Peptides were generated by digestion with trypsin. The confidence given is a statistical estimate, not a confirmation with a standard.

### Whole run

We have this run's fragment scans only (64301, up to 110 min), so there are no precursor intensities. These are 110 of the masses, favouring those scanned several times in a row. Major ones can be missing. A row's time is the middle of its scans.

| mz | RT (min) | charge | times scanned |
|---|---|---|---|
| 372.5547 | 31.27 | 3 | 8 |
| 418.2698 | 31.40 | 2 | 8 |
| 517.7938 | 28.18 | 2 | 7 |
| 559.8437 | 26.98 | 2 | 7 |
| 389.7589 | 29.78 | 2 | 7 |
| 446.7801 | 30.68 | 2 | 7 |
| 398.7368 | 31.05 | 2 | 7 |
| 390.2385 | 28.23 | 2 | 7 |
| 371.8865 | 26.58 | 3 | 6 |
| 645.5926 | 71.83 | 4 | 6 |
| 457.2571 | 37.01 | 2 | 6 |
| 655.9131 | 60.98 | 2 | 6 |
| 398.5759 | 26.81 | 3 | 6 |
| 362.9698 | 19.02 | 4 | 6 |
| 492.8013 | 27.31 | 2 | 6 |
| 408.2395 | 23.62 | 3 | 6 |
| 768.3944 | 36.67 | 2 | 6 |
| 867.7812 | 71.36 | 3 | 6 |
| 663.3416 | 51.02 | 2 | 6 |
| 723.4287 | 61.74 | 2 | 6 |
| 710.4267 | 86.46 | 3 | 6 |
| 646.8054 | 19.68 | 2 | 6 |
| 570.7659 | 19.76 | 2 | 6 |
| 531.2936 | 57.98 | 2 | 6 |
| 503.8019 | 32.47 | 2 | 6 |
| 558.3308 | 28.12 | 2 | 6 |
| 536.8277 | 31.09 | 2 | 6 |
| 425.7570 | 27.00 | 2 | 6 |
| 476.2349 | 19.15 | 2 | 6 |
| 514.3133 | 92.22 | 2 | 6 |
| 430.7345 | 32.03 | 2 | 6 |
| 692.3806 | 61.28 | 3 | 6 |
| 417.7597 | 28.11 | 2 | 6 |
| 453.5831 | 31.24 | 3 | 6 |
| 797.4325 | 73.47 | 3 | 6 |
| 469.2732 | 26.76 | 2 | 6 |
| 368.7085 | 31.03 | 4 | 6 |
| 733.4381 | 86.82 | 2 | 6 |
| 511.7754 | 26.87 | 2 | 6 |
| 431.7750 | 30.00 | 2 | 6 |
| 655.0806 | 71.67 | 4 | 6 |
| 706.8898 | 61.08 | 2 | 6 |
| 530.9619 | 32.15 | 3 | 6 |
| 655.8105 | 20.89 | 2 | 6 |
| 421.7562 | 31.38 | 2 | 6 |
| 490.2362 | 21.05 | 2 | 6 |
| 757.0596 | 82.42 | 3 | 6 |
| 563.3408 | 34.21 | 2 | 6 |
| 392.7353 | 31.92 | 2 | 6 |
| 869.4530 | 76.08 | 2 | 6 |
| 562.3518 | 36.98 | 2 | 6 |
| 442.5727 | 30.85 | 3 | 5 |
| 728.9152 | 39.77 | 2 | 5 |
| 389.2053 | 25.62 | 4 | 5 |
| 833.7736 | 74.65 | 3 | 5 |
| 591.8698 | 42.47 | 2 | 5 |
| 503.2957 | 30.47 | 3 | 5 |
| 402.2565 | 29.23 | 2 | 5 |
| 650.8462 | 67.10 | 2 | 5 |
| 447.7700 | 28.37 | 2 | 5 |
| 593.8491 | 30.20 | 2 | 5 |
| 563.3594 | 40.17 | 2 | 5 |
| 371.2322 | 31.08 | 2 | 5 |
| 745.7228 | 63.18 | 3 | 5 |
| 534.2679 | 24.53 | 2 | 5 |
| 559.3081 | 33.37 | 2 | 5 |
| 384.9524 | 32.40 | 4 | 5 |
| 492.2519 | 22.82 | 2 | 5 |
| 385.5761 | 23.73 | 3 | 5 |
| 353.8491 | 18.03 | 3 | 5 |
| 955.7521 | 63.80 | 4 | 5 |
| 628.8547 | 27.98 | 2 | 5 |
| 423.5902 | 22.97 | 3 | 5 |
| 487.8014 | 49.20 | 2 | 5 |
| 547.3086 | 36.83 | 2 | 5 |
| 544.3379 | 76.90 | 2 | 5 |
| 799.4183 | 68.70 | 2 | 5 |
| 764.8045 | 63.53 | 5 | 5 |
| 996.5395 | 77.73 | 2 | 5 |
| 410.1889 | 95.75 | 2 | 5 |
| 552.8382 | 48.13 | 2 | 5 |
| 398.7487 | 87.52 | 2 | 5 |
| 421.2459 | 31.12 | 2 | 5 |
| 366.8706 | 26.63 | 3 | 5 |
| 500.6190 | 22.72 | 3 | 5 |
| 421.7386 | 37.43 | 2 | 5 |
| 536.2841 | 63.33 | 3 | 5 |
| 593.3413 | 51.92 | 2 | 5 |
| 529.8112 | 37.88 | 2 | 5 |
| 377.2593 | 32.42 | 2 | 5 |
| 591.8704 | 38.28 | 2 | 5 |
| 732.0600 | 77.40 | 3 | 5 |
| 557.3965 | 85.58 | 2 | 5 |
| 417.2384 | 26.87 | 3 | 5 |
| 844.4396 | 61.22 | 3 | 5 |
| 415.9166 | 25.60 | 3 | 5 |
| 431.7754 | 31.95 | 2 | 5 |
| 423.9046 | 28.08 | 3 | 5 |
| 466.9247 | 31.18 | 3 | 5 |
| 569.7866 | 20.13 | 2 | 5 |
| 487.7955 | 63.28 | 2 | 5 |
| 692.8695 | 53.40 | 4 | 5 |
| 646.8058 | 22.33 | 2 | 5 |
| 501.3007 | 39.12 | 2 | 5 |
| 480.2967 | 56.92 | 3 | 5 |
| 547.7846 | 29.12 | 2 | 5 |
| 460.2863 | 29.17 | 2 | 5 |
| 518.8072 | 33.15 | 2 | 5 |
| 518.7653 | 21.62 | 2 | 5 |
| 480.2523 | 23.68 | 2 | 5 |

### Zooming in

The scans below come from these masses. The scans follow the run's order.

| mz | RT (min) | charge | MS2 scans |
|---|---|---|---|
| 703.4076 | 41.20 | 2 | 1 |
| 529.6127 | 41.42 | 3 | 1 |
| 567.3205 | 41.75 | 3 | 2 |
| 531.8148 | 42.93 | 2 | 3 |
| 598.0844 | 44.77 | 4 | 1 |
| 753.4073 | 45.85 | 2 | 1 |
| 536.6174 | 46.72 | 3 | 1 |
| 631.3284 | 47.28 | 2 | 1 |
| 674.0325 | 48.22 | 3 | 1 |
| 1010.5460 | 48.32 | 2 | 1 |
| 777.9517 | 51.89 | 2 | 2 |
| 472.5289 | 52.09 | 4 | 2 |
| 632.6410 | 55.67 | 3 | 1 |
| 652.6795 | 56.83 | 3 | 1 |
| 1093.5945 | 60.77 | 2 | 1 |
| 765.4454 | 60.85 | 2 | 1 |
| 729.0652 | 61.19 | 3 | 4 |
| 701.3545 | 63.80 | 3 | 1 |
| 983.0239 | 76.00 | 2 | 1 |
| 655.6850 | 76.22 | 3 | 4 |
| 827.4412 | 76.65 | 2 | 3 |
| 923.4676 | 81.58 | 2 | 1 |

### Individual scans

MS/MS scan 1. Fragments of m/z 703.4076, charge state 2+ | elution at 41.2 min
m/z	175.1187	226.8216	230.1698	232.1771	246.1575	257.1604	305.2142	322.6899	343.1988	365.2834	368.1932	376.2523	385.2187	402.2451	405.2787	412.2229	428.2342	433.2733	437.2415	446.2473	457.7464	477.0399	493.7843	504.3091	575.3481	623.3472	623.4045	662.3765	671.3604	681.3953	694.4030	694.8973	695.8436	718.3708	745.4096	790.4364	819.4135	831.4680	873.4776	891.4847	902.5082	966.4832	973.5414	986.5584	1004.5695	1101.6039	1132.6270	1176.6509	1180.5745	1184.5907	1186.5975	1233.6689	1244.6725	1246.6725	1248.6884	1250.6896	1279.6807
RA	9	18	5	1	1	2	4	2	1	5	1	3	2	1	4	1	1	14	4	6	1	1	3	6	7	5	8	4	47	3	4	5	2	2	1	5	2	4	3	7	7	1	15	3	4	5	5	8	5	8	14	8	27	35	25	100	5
Potential peptides:
1. (tmtpro)-QAASQTLQVR (confidence 99%)
Fragment ions:
- 175.1187: y1
- 257.1604: y2-17
- 305.2142: intact tag
- 343.1988: internal QTL
- 385.2187: y3-17
- 402.2451: y3
- 405.2787: a1
- 433.2733: b1
- 504.3091: b2
- 575.3481: b3
- 662.3765: b4
- 694.4030: precursor-18(2+)
- 694.8973: precursor-17(2+)
- 790.4364: b5
- 831.4680: y7
- 873.4776: b6-18
- 891.4847: b6
- 902.5082: y8
- 973.5414: y9
- 986.5584: b7-18
- 1004.5695: b7
- 1132.6270: b8

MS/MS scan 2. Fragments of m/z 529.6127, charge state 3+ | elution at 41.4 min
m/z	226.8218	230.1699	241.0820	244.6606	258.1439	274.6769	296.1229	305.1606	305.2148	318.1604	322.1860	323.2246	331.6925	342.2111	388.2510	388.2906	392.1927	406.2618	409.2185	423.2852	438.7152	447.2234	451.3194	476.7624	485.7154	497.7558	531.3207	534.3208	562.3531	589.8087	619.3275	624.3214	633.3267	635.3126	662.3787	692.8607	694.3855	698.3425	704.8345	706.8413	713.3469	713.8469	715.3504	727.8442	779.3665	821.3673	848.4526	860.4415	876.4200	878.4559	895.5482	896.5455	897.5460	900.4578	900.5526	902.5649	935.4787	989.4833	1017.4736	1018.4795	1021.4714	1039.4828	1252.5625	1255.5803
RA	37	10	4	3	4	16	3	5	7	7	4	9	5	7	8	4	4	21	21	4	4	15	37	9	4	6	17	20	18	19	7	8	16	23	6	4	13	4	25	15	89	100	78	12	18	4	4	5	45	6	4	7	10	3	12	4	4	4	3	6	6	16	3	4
Potential peptides:
1. (tmtpro)-SRYPGSPESFR (confidence 99%)
Fragment ions:
- 274.6769: b2(2+)
- 305.1606: y2-17
- 305.2148: intact tag
- 318.1604: y5(2+)
- 322.1860: y2
- 392.1927: y3-17
- 409.2185: y3
- 438.7152: y8(2+)
- 476.7624: b6(2+)
- 531.3207: b2-17
- 589.8087: b8(2+)
- 624.3214: b9-18(2+)
- 633.3267: b9(2+)
- 635.3126: y5
- 694.3855: b3-17
- 698.3425: b10-17(2+)
- 779.3665: y7
- 848.4526: b5-17
- 876.4200: y8
- 1021.4714: y9-18
- 1039.4828: y9

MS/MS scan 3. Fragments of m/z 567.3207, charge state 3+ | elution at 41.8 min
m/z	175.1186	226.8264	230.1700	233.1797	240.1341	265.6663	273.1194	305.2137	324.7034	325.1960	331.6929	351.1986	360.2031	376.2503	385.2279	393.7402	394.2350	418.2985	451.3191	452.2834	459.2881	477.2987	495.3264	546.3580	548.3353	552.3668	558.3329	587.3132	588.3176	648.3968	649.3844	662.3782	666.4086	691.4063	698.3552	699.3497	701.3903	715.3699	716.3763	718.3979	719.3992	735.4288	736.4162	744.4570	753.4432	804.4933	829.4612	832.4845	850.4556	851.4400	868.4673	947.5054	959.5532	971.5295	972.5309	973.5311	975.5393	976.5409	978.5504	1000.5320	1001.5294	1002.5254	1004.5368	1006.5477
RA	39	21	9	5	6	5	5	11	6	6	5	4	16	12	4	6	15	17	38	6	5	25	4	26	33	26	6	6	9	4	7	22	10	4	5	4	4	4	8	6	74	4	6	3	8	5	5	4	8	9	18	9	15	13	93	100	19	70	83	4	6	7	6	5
Potential peptides:
1. (tmtpro)-ATANGIDSNTK(tmtpro) (confidence 99%)
Fragment ions:
- 305.2137: intact tag
- 324.7034: y3-18(2+)
- 325.1960: y3-17(2+)
- 376.2503: b1
- 451.3191: y1
- 459.2881: b2-18
- 477.2987: b2
- 548.3353: b3
- 552.3668: y2
- 648.3968: y3-18
- 649.3844: y3-17
- 662.3782: b4
- 666.4086: y3
- 691.4063: a5
- 701.3903: b5-18
- 719.3992: b5
- 735.4288: y4-18
- 736.4162: y4-17
- 753.4432: y4
- 804.4933: a6
- 832.4845: b6
- 850.4556: y5-18
- 851.4400: y5-17
- 868.4673: y5
- 947.5054: b7

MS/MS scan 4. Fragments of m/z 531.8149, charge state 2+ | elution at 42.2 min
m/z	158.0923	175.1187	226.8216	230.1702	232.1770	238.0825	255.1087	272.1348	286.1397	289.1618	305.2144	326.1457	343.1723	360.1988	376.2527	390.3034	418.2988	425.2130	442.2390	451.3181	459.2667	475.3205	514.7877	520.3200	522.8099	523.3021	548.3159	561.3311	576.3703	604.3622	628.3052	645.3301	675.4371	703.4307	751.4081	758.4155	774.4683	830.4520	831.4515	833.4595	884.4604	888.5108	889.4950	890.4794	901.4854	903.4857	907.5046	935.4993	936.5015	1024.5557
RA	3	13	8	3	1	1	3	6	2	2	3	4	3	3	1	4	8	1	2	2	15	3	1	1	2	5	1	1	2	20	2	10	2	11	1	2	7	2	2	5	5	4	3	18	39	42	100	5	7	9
Potential peptides:
1. (tmtpro)-IGEVANR (confidence 99%)
Fragment ions:
- 158.0923: y1-17
- 175.1187: y1
- 272.1348: y2-17
- 286.1397: internal GEV
- 289.1618: y2
- 305.2144: intact tag
- 343.1723: y3-17
- 360.1988: y3
- 390.3034: a1
- 418.2988: b1
- 442.2390: y4-17
- 459.2667: y4
- 475.3205: b2
- 522.8099: precursor-18(2+)
- 523.3021: precursor-17(2+)
- 576.3703: a3
- 604.3622: b3
- 628.3052: y6-17
- 645.3301: y6
- 675.4371: a4
- 703.4307: b4
- 774.4683: b5
- 888.5108: b6

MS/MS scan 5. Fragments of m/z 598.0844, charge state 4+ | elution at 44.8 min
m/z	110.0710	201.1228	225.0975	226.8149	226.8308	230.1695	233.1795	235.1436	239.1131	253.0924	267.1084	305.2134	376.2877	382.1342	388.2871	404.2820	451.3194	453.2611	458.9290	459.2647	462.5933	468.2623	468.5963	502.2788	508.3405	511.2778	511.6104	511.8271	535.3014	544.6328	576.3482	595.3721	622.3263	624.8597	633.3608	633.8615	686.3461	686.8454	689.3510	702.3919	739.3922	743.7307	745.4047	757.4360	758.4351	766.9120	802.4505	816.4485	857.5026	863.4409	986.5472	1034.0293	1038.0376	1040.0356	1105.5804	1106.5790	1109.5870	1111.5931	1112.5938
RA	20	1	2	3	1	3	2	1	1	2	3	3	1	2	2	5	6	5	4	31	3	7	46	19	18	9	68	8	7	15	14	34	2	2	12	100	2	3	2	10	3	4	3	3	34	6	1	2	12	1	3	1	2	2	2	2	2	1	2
Potential peptides:
1. (tmtpro)-VEGK(tmtpro)EDHEVYSGK(tmtpro) (confidence 99%)
Fragment ions:
- 110.0710: immonium H
- 225.0975: internal DH-28
- 239.1131: internal HE-28
- 253.0924: internal DH
- 267.1084: internal HE
- 305.2134: intact tag
- 376.2877: a1
- 382.1342: internal EDH
- 404.2820: b1
- 451.3194: y1
- 468.5963: b7(3+)
- 508.3405: y2
- 511.6104: b8(3+)
- 511.8271: b4(2+)
- 544.6328: b9(3+)
- 576.3482: b5(2+)
- 595.3721: y3
- 624.8597: b6-18(2+)
- 633.8615: b6(2+)
- 702.3919: b7(2+)
- 758.4351: y4
- 766.9120: b8(2+)
- 816.4485: b9(2+)
- 857.5026: y5
- 986.5472: y6
- 1106.5790: y7-17

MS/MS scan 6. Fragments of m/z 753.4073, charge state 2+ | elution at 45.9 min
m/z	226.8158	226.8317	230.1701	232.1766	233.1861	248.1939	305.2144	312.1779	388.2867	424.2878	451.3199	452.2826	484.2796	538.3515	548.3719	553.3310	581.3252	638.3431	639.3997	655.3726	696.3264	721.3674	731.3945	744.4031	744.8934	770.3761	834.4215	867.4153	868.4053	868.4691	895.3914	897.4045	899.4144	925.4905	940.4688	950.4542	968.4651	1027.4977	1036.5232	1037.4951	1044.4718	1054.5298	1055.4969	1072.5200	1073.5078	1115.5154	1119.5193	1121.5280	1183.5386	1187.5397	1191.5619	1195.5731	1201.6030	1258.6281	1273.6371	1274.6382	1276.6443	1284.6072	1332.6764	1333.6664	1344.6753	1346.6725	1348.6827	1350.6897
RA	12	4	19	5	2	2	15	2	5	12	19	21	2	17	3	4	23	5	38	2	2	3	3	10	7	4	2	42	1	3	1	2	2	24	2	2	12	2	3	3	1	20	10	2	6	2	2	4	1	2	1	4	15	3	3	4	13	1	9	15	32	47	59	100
Potential peptides:
1. (tmtpro)-FEGNDTSK(tmtpro) (confidence 99%)
Fragment ions:
- 305.2144: intact tag
- 424.2878: a1
- 451.3199: y1
- 452.2826: b1
- 538.3515: y2
- 553.3310: a2
- 581.3252: b2
- 638.3431: b3
- 639.3997: y3
- 744.4031: precursor-18(2+)
- 744.8934: precursor-17(2+)
- 867.4153: b5
- 868.4691: y5
- 925.4905: y6
- 940.4688: a6
- 950.4542: b6-18
- 968.4651: b6
- 1027.4977: a7
- 1036.5232: y7-18
- 1037.4951: b7-18
- 1054.5298: y7
- 1055.4969: b7

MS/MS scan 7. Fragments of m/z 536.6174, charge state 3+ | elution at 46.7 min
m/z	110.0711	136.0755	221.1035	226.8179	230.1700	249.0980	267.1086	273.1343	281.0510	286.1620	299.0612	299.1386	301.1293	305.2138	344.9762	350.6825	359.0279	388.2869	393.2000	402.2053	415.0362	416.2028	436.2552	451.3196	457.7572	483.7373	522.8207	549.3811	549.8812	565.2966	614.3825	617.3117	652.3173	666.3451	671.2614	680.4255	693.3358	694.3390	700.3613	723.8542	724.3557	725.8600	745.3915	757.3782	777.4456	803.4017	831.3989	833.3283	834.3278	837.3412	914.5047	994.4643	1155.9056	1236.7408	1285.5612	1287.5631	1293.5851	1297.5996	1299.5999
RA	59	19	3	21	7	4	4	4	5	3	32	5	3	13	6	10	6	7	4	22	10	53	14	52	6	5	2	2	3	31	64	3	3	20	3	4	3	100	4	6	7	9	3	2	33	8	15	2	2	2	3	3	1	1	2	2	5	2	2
Potential peptides:
1. (tmtpro)-MQ(deam)EHYYK(tmtpro) (confidence 99%)
Fragment ions:
- 110.0711: immonium H
- 136.0755: immonium Y
- 249.0980: internal EH-18
- 267.1086: internal EH
- 273.1343: internal HY-28
- 301.1293: internal HY
- 305.2138: intact tag
- 416.2028: b4(2+)
- 436.2552: b1
- 451.3196: y1
- 457.7572: y4(2+)
- 565.2966: b2
- 614.3825: y2
- 666.3451: a3
- 694.3390: b3
- 777.4456: y3
- 803.4017: a4
- 831.3989: b4
- 914.5047: y4
- 994.4643: b5

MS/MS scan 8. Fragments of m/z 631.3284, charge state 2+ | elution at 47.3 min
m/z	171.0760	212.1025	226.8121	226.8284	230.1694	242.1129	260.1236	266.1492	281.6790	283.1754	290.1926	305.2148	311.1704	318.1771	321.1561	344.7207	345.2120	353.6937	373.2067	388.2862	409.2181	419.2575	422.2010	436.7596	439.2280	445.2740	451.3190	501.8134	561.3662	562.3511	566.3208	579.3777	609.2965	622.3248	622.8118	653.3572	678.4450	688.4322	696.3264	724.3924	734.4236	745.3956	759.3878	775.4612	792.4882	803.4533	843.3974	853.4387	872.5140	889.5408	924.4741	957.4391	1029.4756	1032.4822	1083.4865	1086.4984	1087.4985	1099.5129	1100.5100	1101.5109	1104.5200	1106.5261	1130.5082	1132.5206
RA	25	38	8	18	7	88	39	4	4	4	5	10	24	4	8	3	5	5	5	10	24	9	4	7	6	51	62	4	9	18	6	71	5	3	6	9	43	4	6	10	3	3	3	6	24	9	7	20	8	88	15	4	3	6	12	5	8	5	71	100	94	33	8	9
Potential peptides:
1. (tmtpro)-NFSAEAYR (confidence 90%)
Fragment ions:
- 305.2148: intact tag
- 321.1561: y2-17
- 409.2181: y3
- 419.2575: b1
- 422.2010: y7(2+)
- 566.3208: b2
- 609.2965: y5
- 622.3248: precursor-18(2+)
- 622.8118: precursor-17(2+)
- 653.3572: b3
- 696.3264: y6
- 724.3924: b4
- 843.3974: y7
- 853.4387: b5
- 924.4741: b6

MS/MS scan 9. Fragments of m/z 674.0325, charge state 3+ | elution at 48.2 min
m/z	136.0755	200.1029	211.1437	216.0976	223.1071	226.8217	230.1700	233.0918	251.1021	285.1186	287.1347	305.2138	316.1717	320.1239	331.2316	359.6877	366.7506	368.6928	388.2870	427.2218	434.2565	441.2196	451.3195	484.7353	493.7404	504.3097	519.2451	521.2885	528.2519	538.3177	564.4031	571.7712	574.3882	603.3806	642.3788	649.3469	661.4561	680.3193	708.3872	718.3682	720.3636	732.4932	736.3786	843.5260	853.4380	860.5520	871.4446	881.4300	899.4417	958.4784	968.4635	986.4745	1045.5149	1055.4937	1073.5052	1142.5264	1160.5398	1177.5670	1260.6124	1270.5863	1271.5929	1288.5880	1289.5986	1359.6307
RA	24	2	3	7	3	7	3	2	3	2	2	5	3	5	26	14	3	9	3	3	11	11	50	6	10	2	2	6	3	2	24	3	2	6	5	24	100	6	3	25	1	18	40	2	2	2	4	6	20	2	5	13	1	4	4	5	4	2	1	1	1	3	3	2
Potential peptides:
1. (tmtpro)-ESQSYSSSQAPLK(tmtpro) (confidence 99%)
Fragment ions:
- 136.0755: immonium Y
- 200.1029: internal QA
- 211.1437: internal PL
- 216.0976: internal SQ
- 223.1071: internal SY-28
- 233.0918: internal SY-18
- 251.1021: internal SY
- 287.1347: internal SQA
- 305.2138: intact tag
- 331.2316: y3(2+)
- 366.7506: y4(2+)
- 434.2565: b1
- 451.3195: y1
- 521.2885: b2
- 564.4031: y2
- 649.3469: b3
- 661.4561: y3
- 708.3872: a4
- 718.3682: b4-18
- 732.4932: y4
- 736.3786: b4
- 843.5260: y5-17
- 860.5520: y5
- 871.4446: a5
- 881.4300: b5-18
- 899.4417: b5
- 958.4784: a6
- 968.4635: b6-18
- 986.4745: b6
- 1045.5149: a7
- 1055.4937: b7-18
- 1073.5052: b7
- 1142.5264: b8-18
- 1160.5398: b8
- 1270.5863: b9-18
- 1271.5929: b9-18 13C
- 1288.5880: b9
- 1289.5986: b9 13C
- 1359.6307: b10

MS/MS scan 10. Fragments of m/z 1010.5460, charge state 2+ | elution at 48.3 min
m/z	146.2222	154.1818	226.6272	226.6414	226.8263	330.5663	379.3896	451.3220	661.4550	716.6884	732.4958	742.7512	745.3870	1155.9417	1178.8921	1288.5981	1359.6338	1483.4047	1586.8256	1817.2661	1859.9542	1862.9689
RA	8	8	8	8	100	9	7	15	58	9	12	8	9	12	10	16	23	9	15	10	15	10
Same neutral mass as scan 9, in a different charge state and at about the same time. Shared peaks include scan 9's b9, b10, y1, y3 and y4.
Potential peptides:
1. (tmtpro)-ESQSYSSSQAPLK(tmtpro) (confidence 90%)
Fragment ions:
- 451.3220: y1
- 661.4550: y3
- 732.4958: y4
- 1288.5981: b9
- 1359.6338: b10
- 1586.8256: y12

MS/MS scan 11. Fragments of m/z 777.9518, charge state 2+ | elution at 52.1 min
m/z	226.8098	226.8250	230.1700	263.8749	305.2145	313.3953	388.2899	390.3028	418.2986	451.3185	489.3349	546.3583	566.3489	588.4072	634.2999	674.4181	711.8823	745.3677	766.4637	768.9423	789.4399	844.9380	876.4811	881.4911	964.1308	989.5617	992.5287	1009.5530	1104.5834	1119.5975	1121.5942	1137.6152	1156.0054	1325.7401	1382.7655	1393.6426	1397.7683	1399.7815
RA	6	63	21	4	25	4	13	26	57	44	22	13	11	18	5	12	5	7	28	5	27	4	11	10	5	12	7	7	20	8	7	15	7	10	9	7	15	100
Potential peptides:
1. (tmtpro)-IQQDSLDK(tmtpro) (confidence 99%)
Fragment ions:
- 305.2145: intact tag
- 390.3028: a1
- 418.2986: b1
- 451.3185: y1
- 546.3583: b2
- 566.3489: y2
- 674.4181: b3
- 766.4637: y4
- 768.9423: precursor-18(2+)
- 789.4399: b4
- 876.4811: b5
- 881.4911: y5
- 989.5617: b6
- 992.5287: y6-17
- 1009.5530: y6
- 1104.5834: b7
- 1119.5975: y7-18
- 1137.6152: y7

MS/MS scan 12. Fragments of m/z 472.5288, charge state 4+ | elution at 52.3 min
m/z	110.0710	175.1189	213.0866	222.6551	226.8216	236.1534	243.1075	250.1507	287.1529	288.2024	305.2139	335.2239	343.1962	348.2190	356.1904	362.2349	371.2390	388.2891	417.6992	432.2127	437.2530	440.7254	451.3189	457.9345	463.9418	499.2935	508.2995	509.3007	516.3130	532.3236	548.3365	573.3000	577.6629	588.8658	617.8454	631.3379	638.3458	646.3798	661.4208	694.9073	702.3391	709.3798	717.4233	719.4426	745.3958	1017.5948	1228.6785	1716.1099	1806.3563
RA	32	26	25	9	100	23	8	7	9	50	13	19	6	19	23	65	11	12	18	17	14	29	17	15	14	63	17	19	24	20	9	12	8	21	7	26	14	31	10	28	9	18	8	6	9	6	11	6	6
Potential peptides:
1. (tmtpro)-GHPDLK(tmtpro)DVEIR (confidence 99%)
Fragment ions:
- 110.0710: immonium H
- 175.1189: y1
- 213.0866: internal PD
- 250.1507: b2(2+)
- 288.2024: y2
- 305.2139: intact tag
- 356.1904: b4(2+)
- 362.2349: b1
- 457.9345: b7(3+)
- 499.2935: b2
- 516.3130: y4
- 532.3236: y6(2+)
- 548.3365: internal K(tmtpro)D
- 588.8658: y7(2+)
- 631.3379: y5
- 646.3798: y8(2+)
- 661.4208: internal DLK(tmtpro)
- 694.9073: y9(2+)

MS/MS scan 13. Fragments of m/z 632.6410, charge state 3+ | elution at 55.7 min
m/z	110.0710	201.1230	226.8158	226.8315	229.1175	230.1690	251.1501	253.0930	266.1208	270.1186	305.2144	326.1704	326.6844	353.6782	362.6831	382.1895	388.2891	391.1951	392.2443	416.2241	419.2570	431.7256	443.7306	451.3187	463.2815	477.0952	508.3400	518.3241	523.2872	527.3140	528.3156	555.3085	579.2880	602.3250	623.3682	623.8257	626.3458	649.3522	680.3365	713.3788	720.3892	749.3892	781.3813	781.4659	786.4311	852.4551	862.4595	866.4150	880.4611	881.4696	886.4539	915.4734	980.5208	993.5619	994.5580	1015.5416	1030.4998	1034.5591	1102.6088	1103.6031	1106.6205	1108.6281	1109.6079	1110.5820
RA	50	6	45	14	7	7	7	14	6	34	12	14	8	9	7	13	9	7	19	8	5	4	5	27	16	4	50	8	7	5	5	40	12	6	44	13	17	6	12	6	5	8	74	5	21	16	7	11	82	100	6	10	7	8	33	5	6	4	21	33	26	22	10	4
Potential peptides:
1. (tmtpro)-SAYSSTEWTYGSPR (confidence 90%)
Fragment ions:
- 305.2144: intact tag
- 392.2443: b1
- 416.2241: y4
- 463.2815: b2
- 579.2880: y5
- 626.3458: b3
- 680.3365: y6
- 713.3788: b4
- 866.4150: y7
- 1030.4998: b7

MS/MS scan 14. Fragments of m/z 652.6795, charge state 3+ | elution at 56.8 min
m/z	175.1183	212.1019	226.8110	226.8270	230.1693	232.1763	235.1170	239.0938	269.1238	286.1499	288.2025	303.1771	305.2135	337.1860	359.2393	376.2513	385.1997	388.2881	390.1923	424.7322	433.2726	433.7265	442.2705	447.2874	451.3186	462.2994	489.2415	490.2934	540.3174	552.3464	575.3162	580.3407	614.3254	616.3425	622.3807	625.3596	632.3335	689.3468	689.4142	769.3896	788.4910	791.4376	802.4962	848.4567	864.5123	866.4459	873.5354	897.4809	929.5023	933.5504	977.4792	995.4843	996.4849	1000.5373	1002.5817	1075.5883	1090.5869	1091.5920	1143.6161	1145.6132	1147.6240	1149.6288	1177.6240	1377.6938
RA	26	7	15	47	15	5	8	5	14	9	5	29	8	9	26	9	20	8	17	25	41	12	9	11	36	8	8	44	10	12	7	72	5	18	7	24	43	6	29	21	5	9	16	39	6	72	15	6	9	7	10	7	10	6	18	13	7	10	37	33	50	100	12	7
Potential peptides:
1. (tmtpro)-QFPNGIEPHGTDALR (confidence 99%)
Fragment ions:
- 175.1183: y1
- 269.1238: internal PNG
- 288.2025: y2
- 305.2135: intact tag
- 359.2393: y3
- 385.1997: y7(2+)
- 433.2726: b1
- 433.7265: y8(2+)
- 489.2415: y9-18(2+)
- 552.3464: a2
- 575.3162: y5
- 580.3407: b2
- 614.3254: y6-18
- 632.3335: y6
- 769.3896: y7
- 791.4376: b4
- 848.4567: b5
- 866.4459: y8
- 977.4792: y9-18
- 995.4843: y9
- 1090.5869: b7
Looks chimeric with: (tmtpro)-AALELAEQR, charge 2, m/z 652.88; its peaks: y2 303.1771, b2 447.2874, y5 616.3425, b4 689.4142, b5 802.4962, b6 873.5354, y8 929.5023, b7 1002.5817

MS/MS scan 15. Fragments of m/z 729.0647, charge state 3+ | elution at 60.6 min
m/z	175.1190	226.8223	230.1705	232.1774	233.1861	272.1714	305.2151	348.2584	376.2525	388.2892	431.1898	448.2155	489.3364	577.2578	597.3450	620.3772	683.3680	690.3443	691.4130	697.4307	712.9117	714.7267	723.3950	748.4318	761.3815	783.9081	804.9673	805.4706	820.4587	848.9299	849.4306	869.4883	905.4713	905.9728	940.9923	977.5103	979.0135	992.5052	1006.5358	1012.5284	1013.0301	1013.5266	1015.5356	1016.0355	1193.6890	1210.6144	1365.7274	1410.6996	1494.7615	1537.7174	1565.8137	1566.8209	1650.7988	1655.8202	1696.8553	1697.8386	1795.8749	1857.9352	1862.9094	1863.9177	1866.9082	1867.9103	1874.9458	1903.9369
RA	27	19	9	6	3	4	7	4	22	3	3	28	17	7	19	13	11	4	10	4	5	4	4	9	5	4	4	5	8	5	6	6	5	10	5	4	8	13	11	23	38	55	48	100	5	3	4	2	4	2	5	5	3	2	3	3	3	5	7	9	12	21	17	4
Potential peptides:
1. (tmtpro)-ALMAEGDK(tmtpro)AIEGTDR (confidence 99%)
Fragment ions:
- 175.1190: y1
- 305.2151: intact tag
- 348.2584: a1
- 376.2525: b1
- 431.1898: y4-17
- 448.2155: y4
- 489.3364: b2
- 577.2578: y5
- 597.3450: y8(2+)
- 620.3772: b3
- 683.3680: y10(2+)
- 690.3443: y6
- 691.4130: b4
- 712.9117: b8(2+)
- 723.3950: precursor-17(3+)
- 748.4318: b9(2+)
- 761.3815: y7
- 804.9673: b10(2+)
- 805.4706: b10(2+) 13C
- 820.4587: b5
- 848.9299: y13(2+)
- 849.4306: y13(2+) 13C
- 869.4883: b11(2+)
- 905.4713: y14(2+)
- 992.5052: b7
- 1193.6890: y8
- 1365.7274: y10
- 1494.7615: y11
- 1565.8137: y12
- 1566.8209: y12 13C
- 1696.8553: y13

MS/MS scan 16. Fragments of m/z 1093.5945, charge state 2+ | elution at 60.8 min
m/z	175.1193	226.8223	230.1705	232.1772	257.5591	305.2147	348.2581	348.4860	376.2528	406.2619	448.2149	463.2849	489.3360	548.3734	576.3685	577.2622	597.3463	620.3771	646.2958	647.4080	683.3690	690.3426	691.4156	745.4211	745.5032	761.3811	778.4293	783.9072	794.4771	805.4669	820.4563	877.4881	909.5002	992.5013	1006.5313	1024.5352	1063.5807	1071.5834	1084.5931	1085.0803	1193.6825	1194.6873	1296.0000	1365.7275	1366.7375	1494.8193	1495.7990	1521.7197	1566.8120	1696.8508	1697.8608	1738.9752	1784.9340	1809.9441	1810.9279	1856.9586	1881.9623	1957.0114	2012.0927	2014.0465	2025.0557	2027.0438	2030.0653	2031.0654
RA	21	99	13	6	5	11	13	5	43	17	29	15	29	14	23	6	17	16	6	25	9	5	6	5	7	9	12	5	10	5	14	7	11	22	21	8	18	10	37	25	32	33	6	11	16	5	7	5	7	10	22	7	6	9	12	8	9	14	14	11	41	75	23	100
Potential peptides:
1. (tmtpro)-ALMAEGDK(tmtpro)AIEGTDR with an M+1 precursor (confidence 99%)
Fragment ions:
- 175.1193: y1
- 305.2147: intact tag
- 348.2581: a1
- 376.2528: b1
- 448.2149: y4
- 489.3360: b2
- 577.2622: y5
- 597.3463: y8(2+)
- 620.3771: b3
- 683.3690: y10(2+)
- 690.3426: y6
- 691.4156: b4
- 761.3811: y7
- 820.4563: b5
- 877.4881: b6
- 992.5013: b7
- 1193.6825: y8
- 1194.6873: y8 13C
- 1365.7275: y10
- 1366.7375: y10 13C
- 1696.8508: y13
- 1697.8608: y13 13C
- 1809.9441: y14

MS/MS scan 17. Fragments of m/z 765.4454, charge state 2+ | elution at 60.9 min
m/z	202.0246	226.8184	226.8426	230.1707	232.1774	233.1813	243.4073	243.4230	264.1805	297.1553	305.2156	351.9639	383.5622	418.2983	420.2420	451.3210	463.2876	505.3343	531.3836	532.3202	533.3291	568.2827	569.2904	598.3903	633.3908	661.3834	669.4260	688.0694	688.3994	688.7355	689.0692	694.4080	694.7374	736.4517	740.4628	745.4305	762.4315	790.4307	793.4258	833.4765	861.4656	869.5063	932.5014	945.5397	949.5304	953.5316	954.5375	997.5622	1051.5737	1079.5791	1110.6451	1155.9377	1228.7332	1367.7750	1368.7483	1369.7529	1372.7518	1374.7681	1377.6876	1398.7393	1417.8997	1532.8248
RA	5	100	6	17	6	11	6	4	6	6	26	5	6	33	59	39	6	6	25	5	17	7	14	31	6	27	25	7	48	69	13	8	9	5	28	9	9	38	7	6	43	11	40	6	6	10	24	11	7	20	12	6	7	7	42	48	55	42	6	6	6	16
Potential peptides:
1. (tmtpro)-DIQEAAFK(tmtpro) (confidence 99%)
Fragment ions:
- 305.2156: intact tag
- 420.2420: b1
- 451.3210: y1
- 505.3343: a2
- 533.3291: b2
- 598.3903: y2
- 633.3908: a3
- 661.3834: b3
- 669.4260: y3
- 740.4628: y4
- 762.4315: a4
- 790.4307: b4
- 861.4656: b5
- 869.5063: y5
- 932.5014: b6
- 997.5622: y6
- 1051.5737: a7
- 1079.5791: b7
- 1110.6451: y7

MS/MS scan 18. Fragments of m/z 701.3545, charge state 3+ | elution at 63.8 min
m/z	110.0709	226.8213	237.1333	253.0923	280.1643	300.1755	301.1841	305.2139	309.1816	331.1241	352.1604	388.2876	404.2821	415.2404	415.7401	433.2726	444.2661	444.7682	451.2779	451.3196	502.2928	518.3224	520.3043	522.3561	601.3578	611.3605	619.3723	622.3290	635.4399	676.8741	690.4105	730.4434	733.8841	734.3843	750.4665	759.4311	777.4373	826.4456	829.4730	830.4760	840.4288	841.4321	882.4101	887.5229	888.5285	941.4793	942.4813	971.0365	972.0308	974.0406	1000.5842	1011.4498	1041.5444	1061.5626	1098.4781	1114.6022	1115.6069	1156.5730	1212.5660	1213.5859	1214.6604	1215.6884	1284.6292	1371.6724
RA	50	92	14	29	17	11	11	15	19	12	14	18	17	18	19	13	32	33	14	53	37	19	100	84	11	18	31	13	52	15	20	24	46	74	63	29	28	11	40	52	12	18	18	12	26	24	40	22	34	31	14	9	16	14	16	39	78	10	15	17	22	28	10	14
Potential peptides:
1. (tmtpro)-VNTASLNSEEMNGLYR (confidence 90%)
Fragment ions:
- 305.2139: intact tag
- 404.2821: b1
- 518.3224: b2
- 601.3578: b3-18
- 619.3723: b3
- 622.3290: y5
- 690.4105: b4
- 759.4311: b5-18
- 777.4373: b5
- 882.4101: y7
- 1011.4498: y8
- 1098.4781: y9
Looks chimeric with: (tmtpro)-GASPLSAGDVTNDLSHVR, charge 3, m/z 700.70; its peaks: b2 433.2726, b3 520.3043, y5 611.3605, b5 730.4434, y7 840.4288, y8 941.4793

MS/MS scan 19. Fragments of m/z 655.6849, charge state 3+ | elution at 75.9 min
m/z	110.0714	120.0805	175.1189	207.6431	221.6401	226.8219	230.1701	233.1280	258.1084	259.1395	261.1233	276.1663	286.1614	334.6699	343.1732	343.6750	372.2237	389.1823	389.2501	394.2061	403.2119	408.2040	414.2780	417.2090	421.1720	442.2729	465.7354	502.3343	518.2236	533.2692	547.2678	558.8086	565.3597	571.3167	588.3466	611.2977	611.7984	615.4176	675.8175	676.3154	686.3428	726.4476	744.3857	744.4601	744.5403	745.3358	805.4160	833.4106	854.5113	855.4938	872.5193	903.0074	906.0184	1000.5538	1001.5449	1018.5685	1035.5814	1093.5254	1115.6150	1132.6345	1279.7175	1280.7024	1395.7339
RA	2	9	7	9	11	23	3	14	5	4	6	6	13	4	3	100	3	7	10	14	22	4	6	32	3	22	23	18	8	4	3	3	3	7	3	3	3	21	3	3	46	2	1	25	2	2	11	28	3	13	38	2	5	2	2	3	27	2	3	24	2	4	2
Potential peptides:
1. (tmtpro)-HEDFPYQEILLTR (confidence 99%)
Fragment ions:
- 110.0714: immonium H
- 120.0805: immonium F
- 175.1189: y1
- 221.6401: b1(2+)
- 233.1280: internal PY-28
- 258.1084: internal QE
- 259.1395: y2-17
- 261.1233: internal PY
- 276.1663: y2
- 286.1614: b2(2+)
- 334.6699: b3-18(2+)
- 343.6750: b3(2+)
- 372.2237: y3-17
- 389.1823: internal PYQ
- 389.2501: y3
- 408.2040: b4-18(2+)
- 414.2780: a1
- 417.2090: b4(2+)
- 421.1720: internal YQE
- 442.2729: b1
- 465.7354: b5(2+)
- 502.3343: y4
- 518.2236: internal PYQE
- 547.2678: b6(2+)
- 571.3167: b2
- 611.2977: b7(2+)
- 611.7984: b7(2+) 13C
- 615.4176: y5
- 675.8175: b8(2+)
- 676.3154: b8(2+) 13C
- 686.3428: b3
- 726.4476: y6-18
- 744.4601: y6
- 805.4160: a4
- 833.4106: b4
- 854.5113: y7-18
- 855.4938: y7-17
- 872.5193: y7
- 1035.5814: y8
- 1093.5254: b6
- 1115.6150: y9-17
- 1132.6345: y9

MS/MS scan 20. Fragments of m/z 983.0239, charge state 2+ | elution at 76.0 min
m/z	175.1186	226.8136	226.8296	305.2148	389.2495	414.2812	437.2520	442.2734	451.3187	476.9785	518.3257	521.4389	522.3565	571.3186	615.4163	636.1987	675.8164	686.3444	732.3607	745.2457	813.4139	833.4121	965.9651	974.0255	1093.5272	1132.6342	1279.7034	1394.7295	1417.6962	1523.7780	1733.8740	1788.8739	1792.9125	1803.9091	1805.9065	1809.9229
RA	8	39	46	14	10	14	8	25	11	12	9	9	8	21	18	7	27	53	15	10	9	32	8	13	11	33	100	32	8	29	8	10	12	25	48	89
The same neutral mass as scan 19, in a different charge state and at about the same time. Recurring here: that scan's b3, b4, b6, b8(2+), y1, y3, y5 and y9.
Potential peptides:
1. (tmtpro)-HEDFPYQEILLTR (confidence 99%)
Fragment ions:
- 175.1186: y1
- 305.2148: intact tag
- 389.2495: y3
- 414.2812: a1
- 442.2734: b1
- 571.3186: b2
- 615.4163: y5
- 675.8164: b8(2+)
- 686.3444: b3
- 732.3607: b9(2+)
- 833.4121: b4
- 974.0255: precursor-18(2+)
- 1093.5272: b6
- 1132.6342: y9
- 1279.7034: y10
- 1394.7295: y11
- 1523.7780: y12

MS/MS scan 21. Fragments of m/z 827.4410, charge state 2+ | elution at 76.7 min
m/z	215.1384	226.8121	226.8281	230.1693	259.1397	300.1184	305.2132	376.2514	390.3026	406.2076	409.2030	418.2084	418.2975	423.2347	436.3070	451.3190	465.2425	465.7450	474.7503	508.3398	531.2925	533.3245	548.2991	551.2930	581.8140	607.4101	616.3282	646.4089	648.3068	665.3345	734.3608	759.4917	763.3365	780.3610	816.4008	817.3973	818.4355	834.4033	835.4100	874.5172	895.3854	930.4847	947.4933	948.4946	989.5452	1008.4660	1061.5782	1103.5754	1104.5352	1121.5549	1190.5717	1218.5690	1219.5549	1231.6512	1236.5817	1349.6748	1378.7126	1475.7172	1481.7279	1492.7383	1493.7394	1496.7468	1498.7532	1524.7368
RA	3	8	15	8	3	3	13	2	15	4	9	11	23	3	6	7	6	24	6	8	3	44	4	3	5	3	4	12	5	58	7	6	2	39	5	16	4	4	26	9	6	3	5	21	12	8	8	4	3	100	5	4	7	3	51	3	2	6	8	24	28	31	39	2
Potential peptides:
1. (tmtpro)-IN(deam)LLDDNQFTR (confidence 99%)
Fragment ions:
- 259.1397: y2-17
- 305.2132: intact tag
- 390.3026: a1
- 406.2076: y3-17
- 418.2975: b1
- 423.2347: y3
- 533.3245: b2
- 551.2930: y4
- 646.4089: b3
- 648.3068: y5-17
- 665.3345: y5
- 759.4917: b4
- 763.3365: y6-17
- 780.3610: y6
- 818.4355: precursor-18(2+)
- 874.5172: b5
- 895.3854: y7
- 989.5452: b6
- 1008.4660: y8
- 1104.5352: y9-17
- 1121.5549: y9
- 1218.5690: y10-18
- 1219.5549: y10-17
- 1231.6512: b8
- 1236.5817: y10
- 1378.7126: b9

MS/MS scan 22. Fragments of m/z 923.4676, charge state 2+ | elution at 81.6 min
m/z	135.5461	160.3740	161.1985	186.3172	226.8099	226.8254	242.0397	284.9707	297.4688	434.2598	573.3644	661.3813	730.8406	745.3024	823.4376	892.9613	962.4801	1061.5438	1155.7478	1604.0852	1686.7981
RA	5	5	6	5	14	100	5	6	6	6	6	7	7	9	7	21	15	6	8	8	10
Potential peptides: unknown

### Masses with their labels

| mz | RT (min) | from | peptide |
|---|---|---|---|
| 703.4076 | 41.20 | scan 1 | (tmtpro)-QAASQTLQVR |
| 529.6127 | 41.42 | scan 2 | (tmtpro)-SRYPGSPESFR |
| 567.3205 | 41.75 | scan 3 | (tmtpro)-ATANGIDSNTK(tmtpro) |
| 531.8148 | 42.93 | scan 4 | (tmtpro)-IGEVANR |
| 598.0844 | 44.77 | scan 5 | (tmtpro)-VEGK(tmtpro)EDHEVYSGK(tmtpro) |
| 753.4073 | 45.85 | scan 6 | (tmtpro)-FEGNDTSK(tmtpro) |
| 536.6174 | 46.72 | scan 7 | (tmtpro)-MQ(deam)EHYYK(tmtpro) |
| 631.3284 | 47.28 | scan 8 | (tmtpro)-NFSAEAYR |
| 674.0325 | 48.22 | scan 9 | (tmtpro)-ESQSYSSSQAPLK(tmtpro) |
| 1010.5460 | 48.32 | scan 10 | (tmtpro)-ESQSYSSSQAPLK(tmtpro) |
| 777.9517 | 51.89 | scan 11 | (tmtpro)-IQQDSLDK(tmtpro) |
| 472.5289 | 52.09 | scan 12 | (tmtpro)-GHPDLK(tmtpro)DVEIR |
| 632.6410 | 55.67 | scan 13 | (tmtpro)-SAYSSTEWTYGSPR |
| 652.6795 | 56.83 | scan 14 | (tmtpro)-QFPNGIEPHGTDALR |
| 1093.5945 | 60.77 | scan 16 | (tmtpro)-ALMAEGDK(tmtpro)AIEGTDR with an M+1 precursor |
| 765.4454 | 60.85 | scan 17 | (tmtpro)-DIQEAAFK(tmtpro) |
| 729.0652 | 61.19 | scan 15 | (tmtpro)-ALMAEGDK(tmtpro)AIEGTDR |
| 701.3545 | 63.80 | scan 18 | (tmtpro)-VNTASLNSEEMNGLYR |
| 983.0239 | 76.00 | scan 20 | (tmtpro)-HEDFPYQEILLTR |
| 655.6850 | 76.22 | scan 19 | (tmtpro)-HEDFPYQEILLTR |
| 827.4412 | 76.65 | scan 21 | (tmtpro)-IN(deam)LLDDNQFTR |
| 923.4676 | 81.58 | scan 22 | not assigned |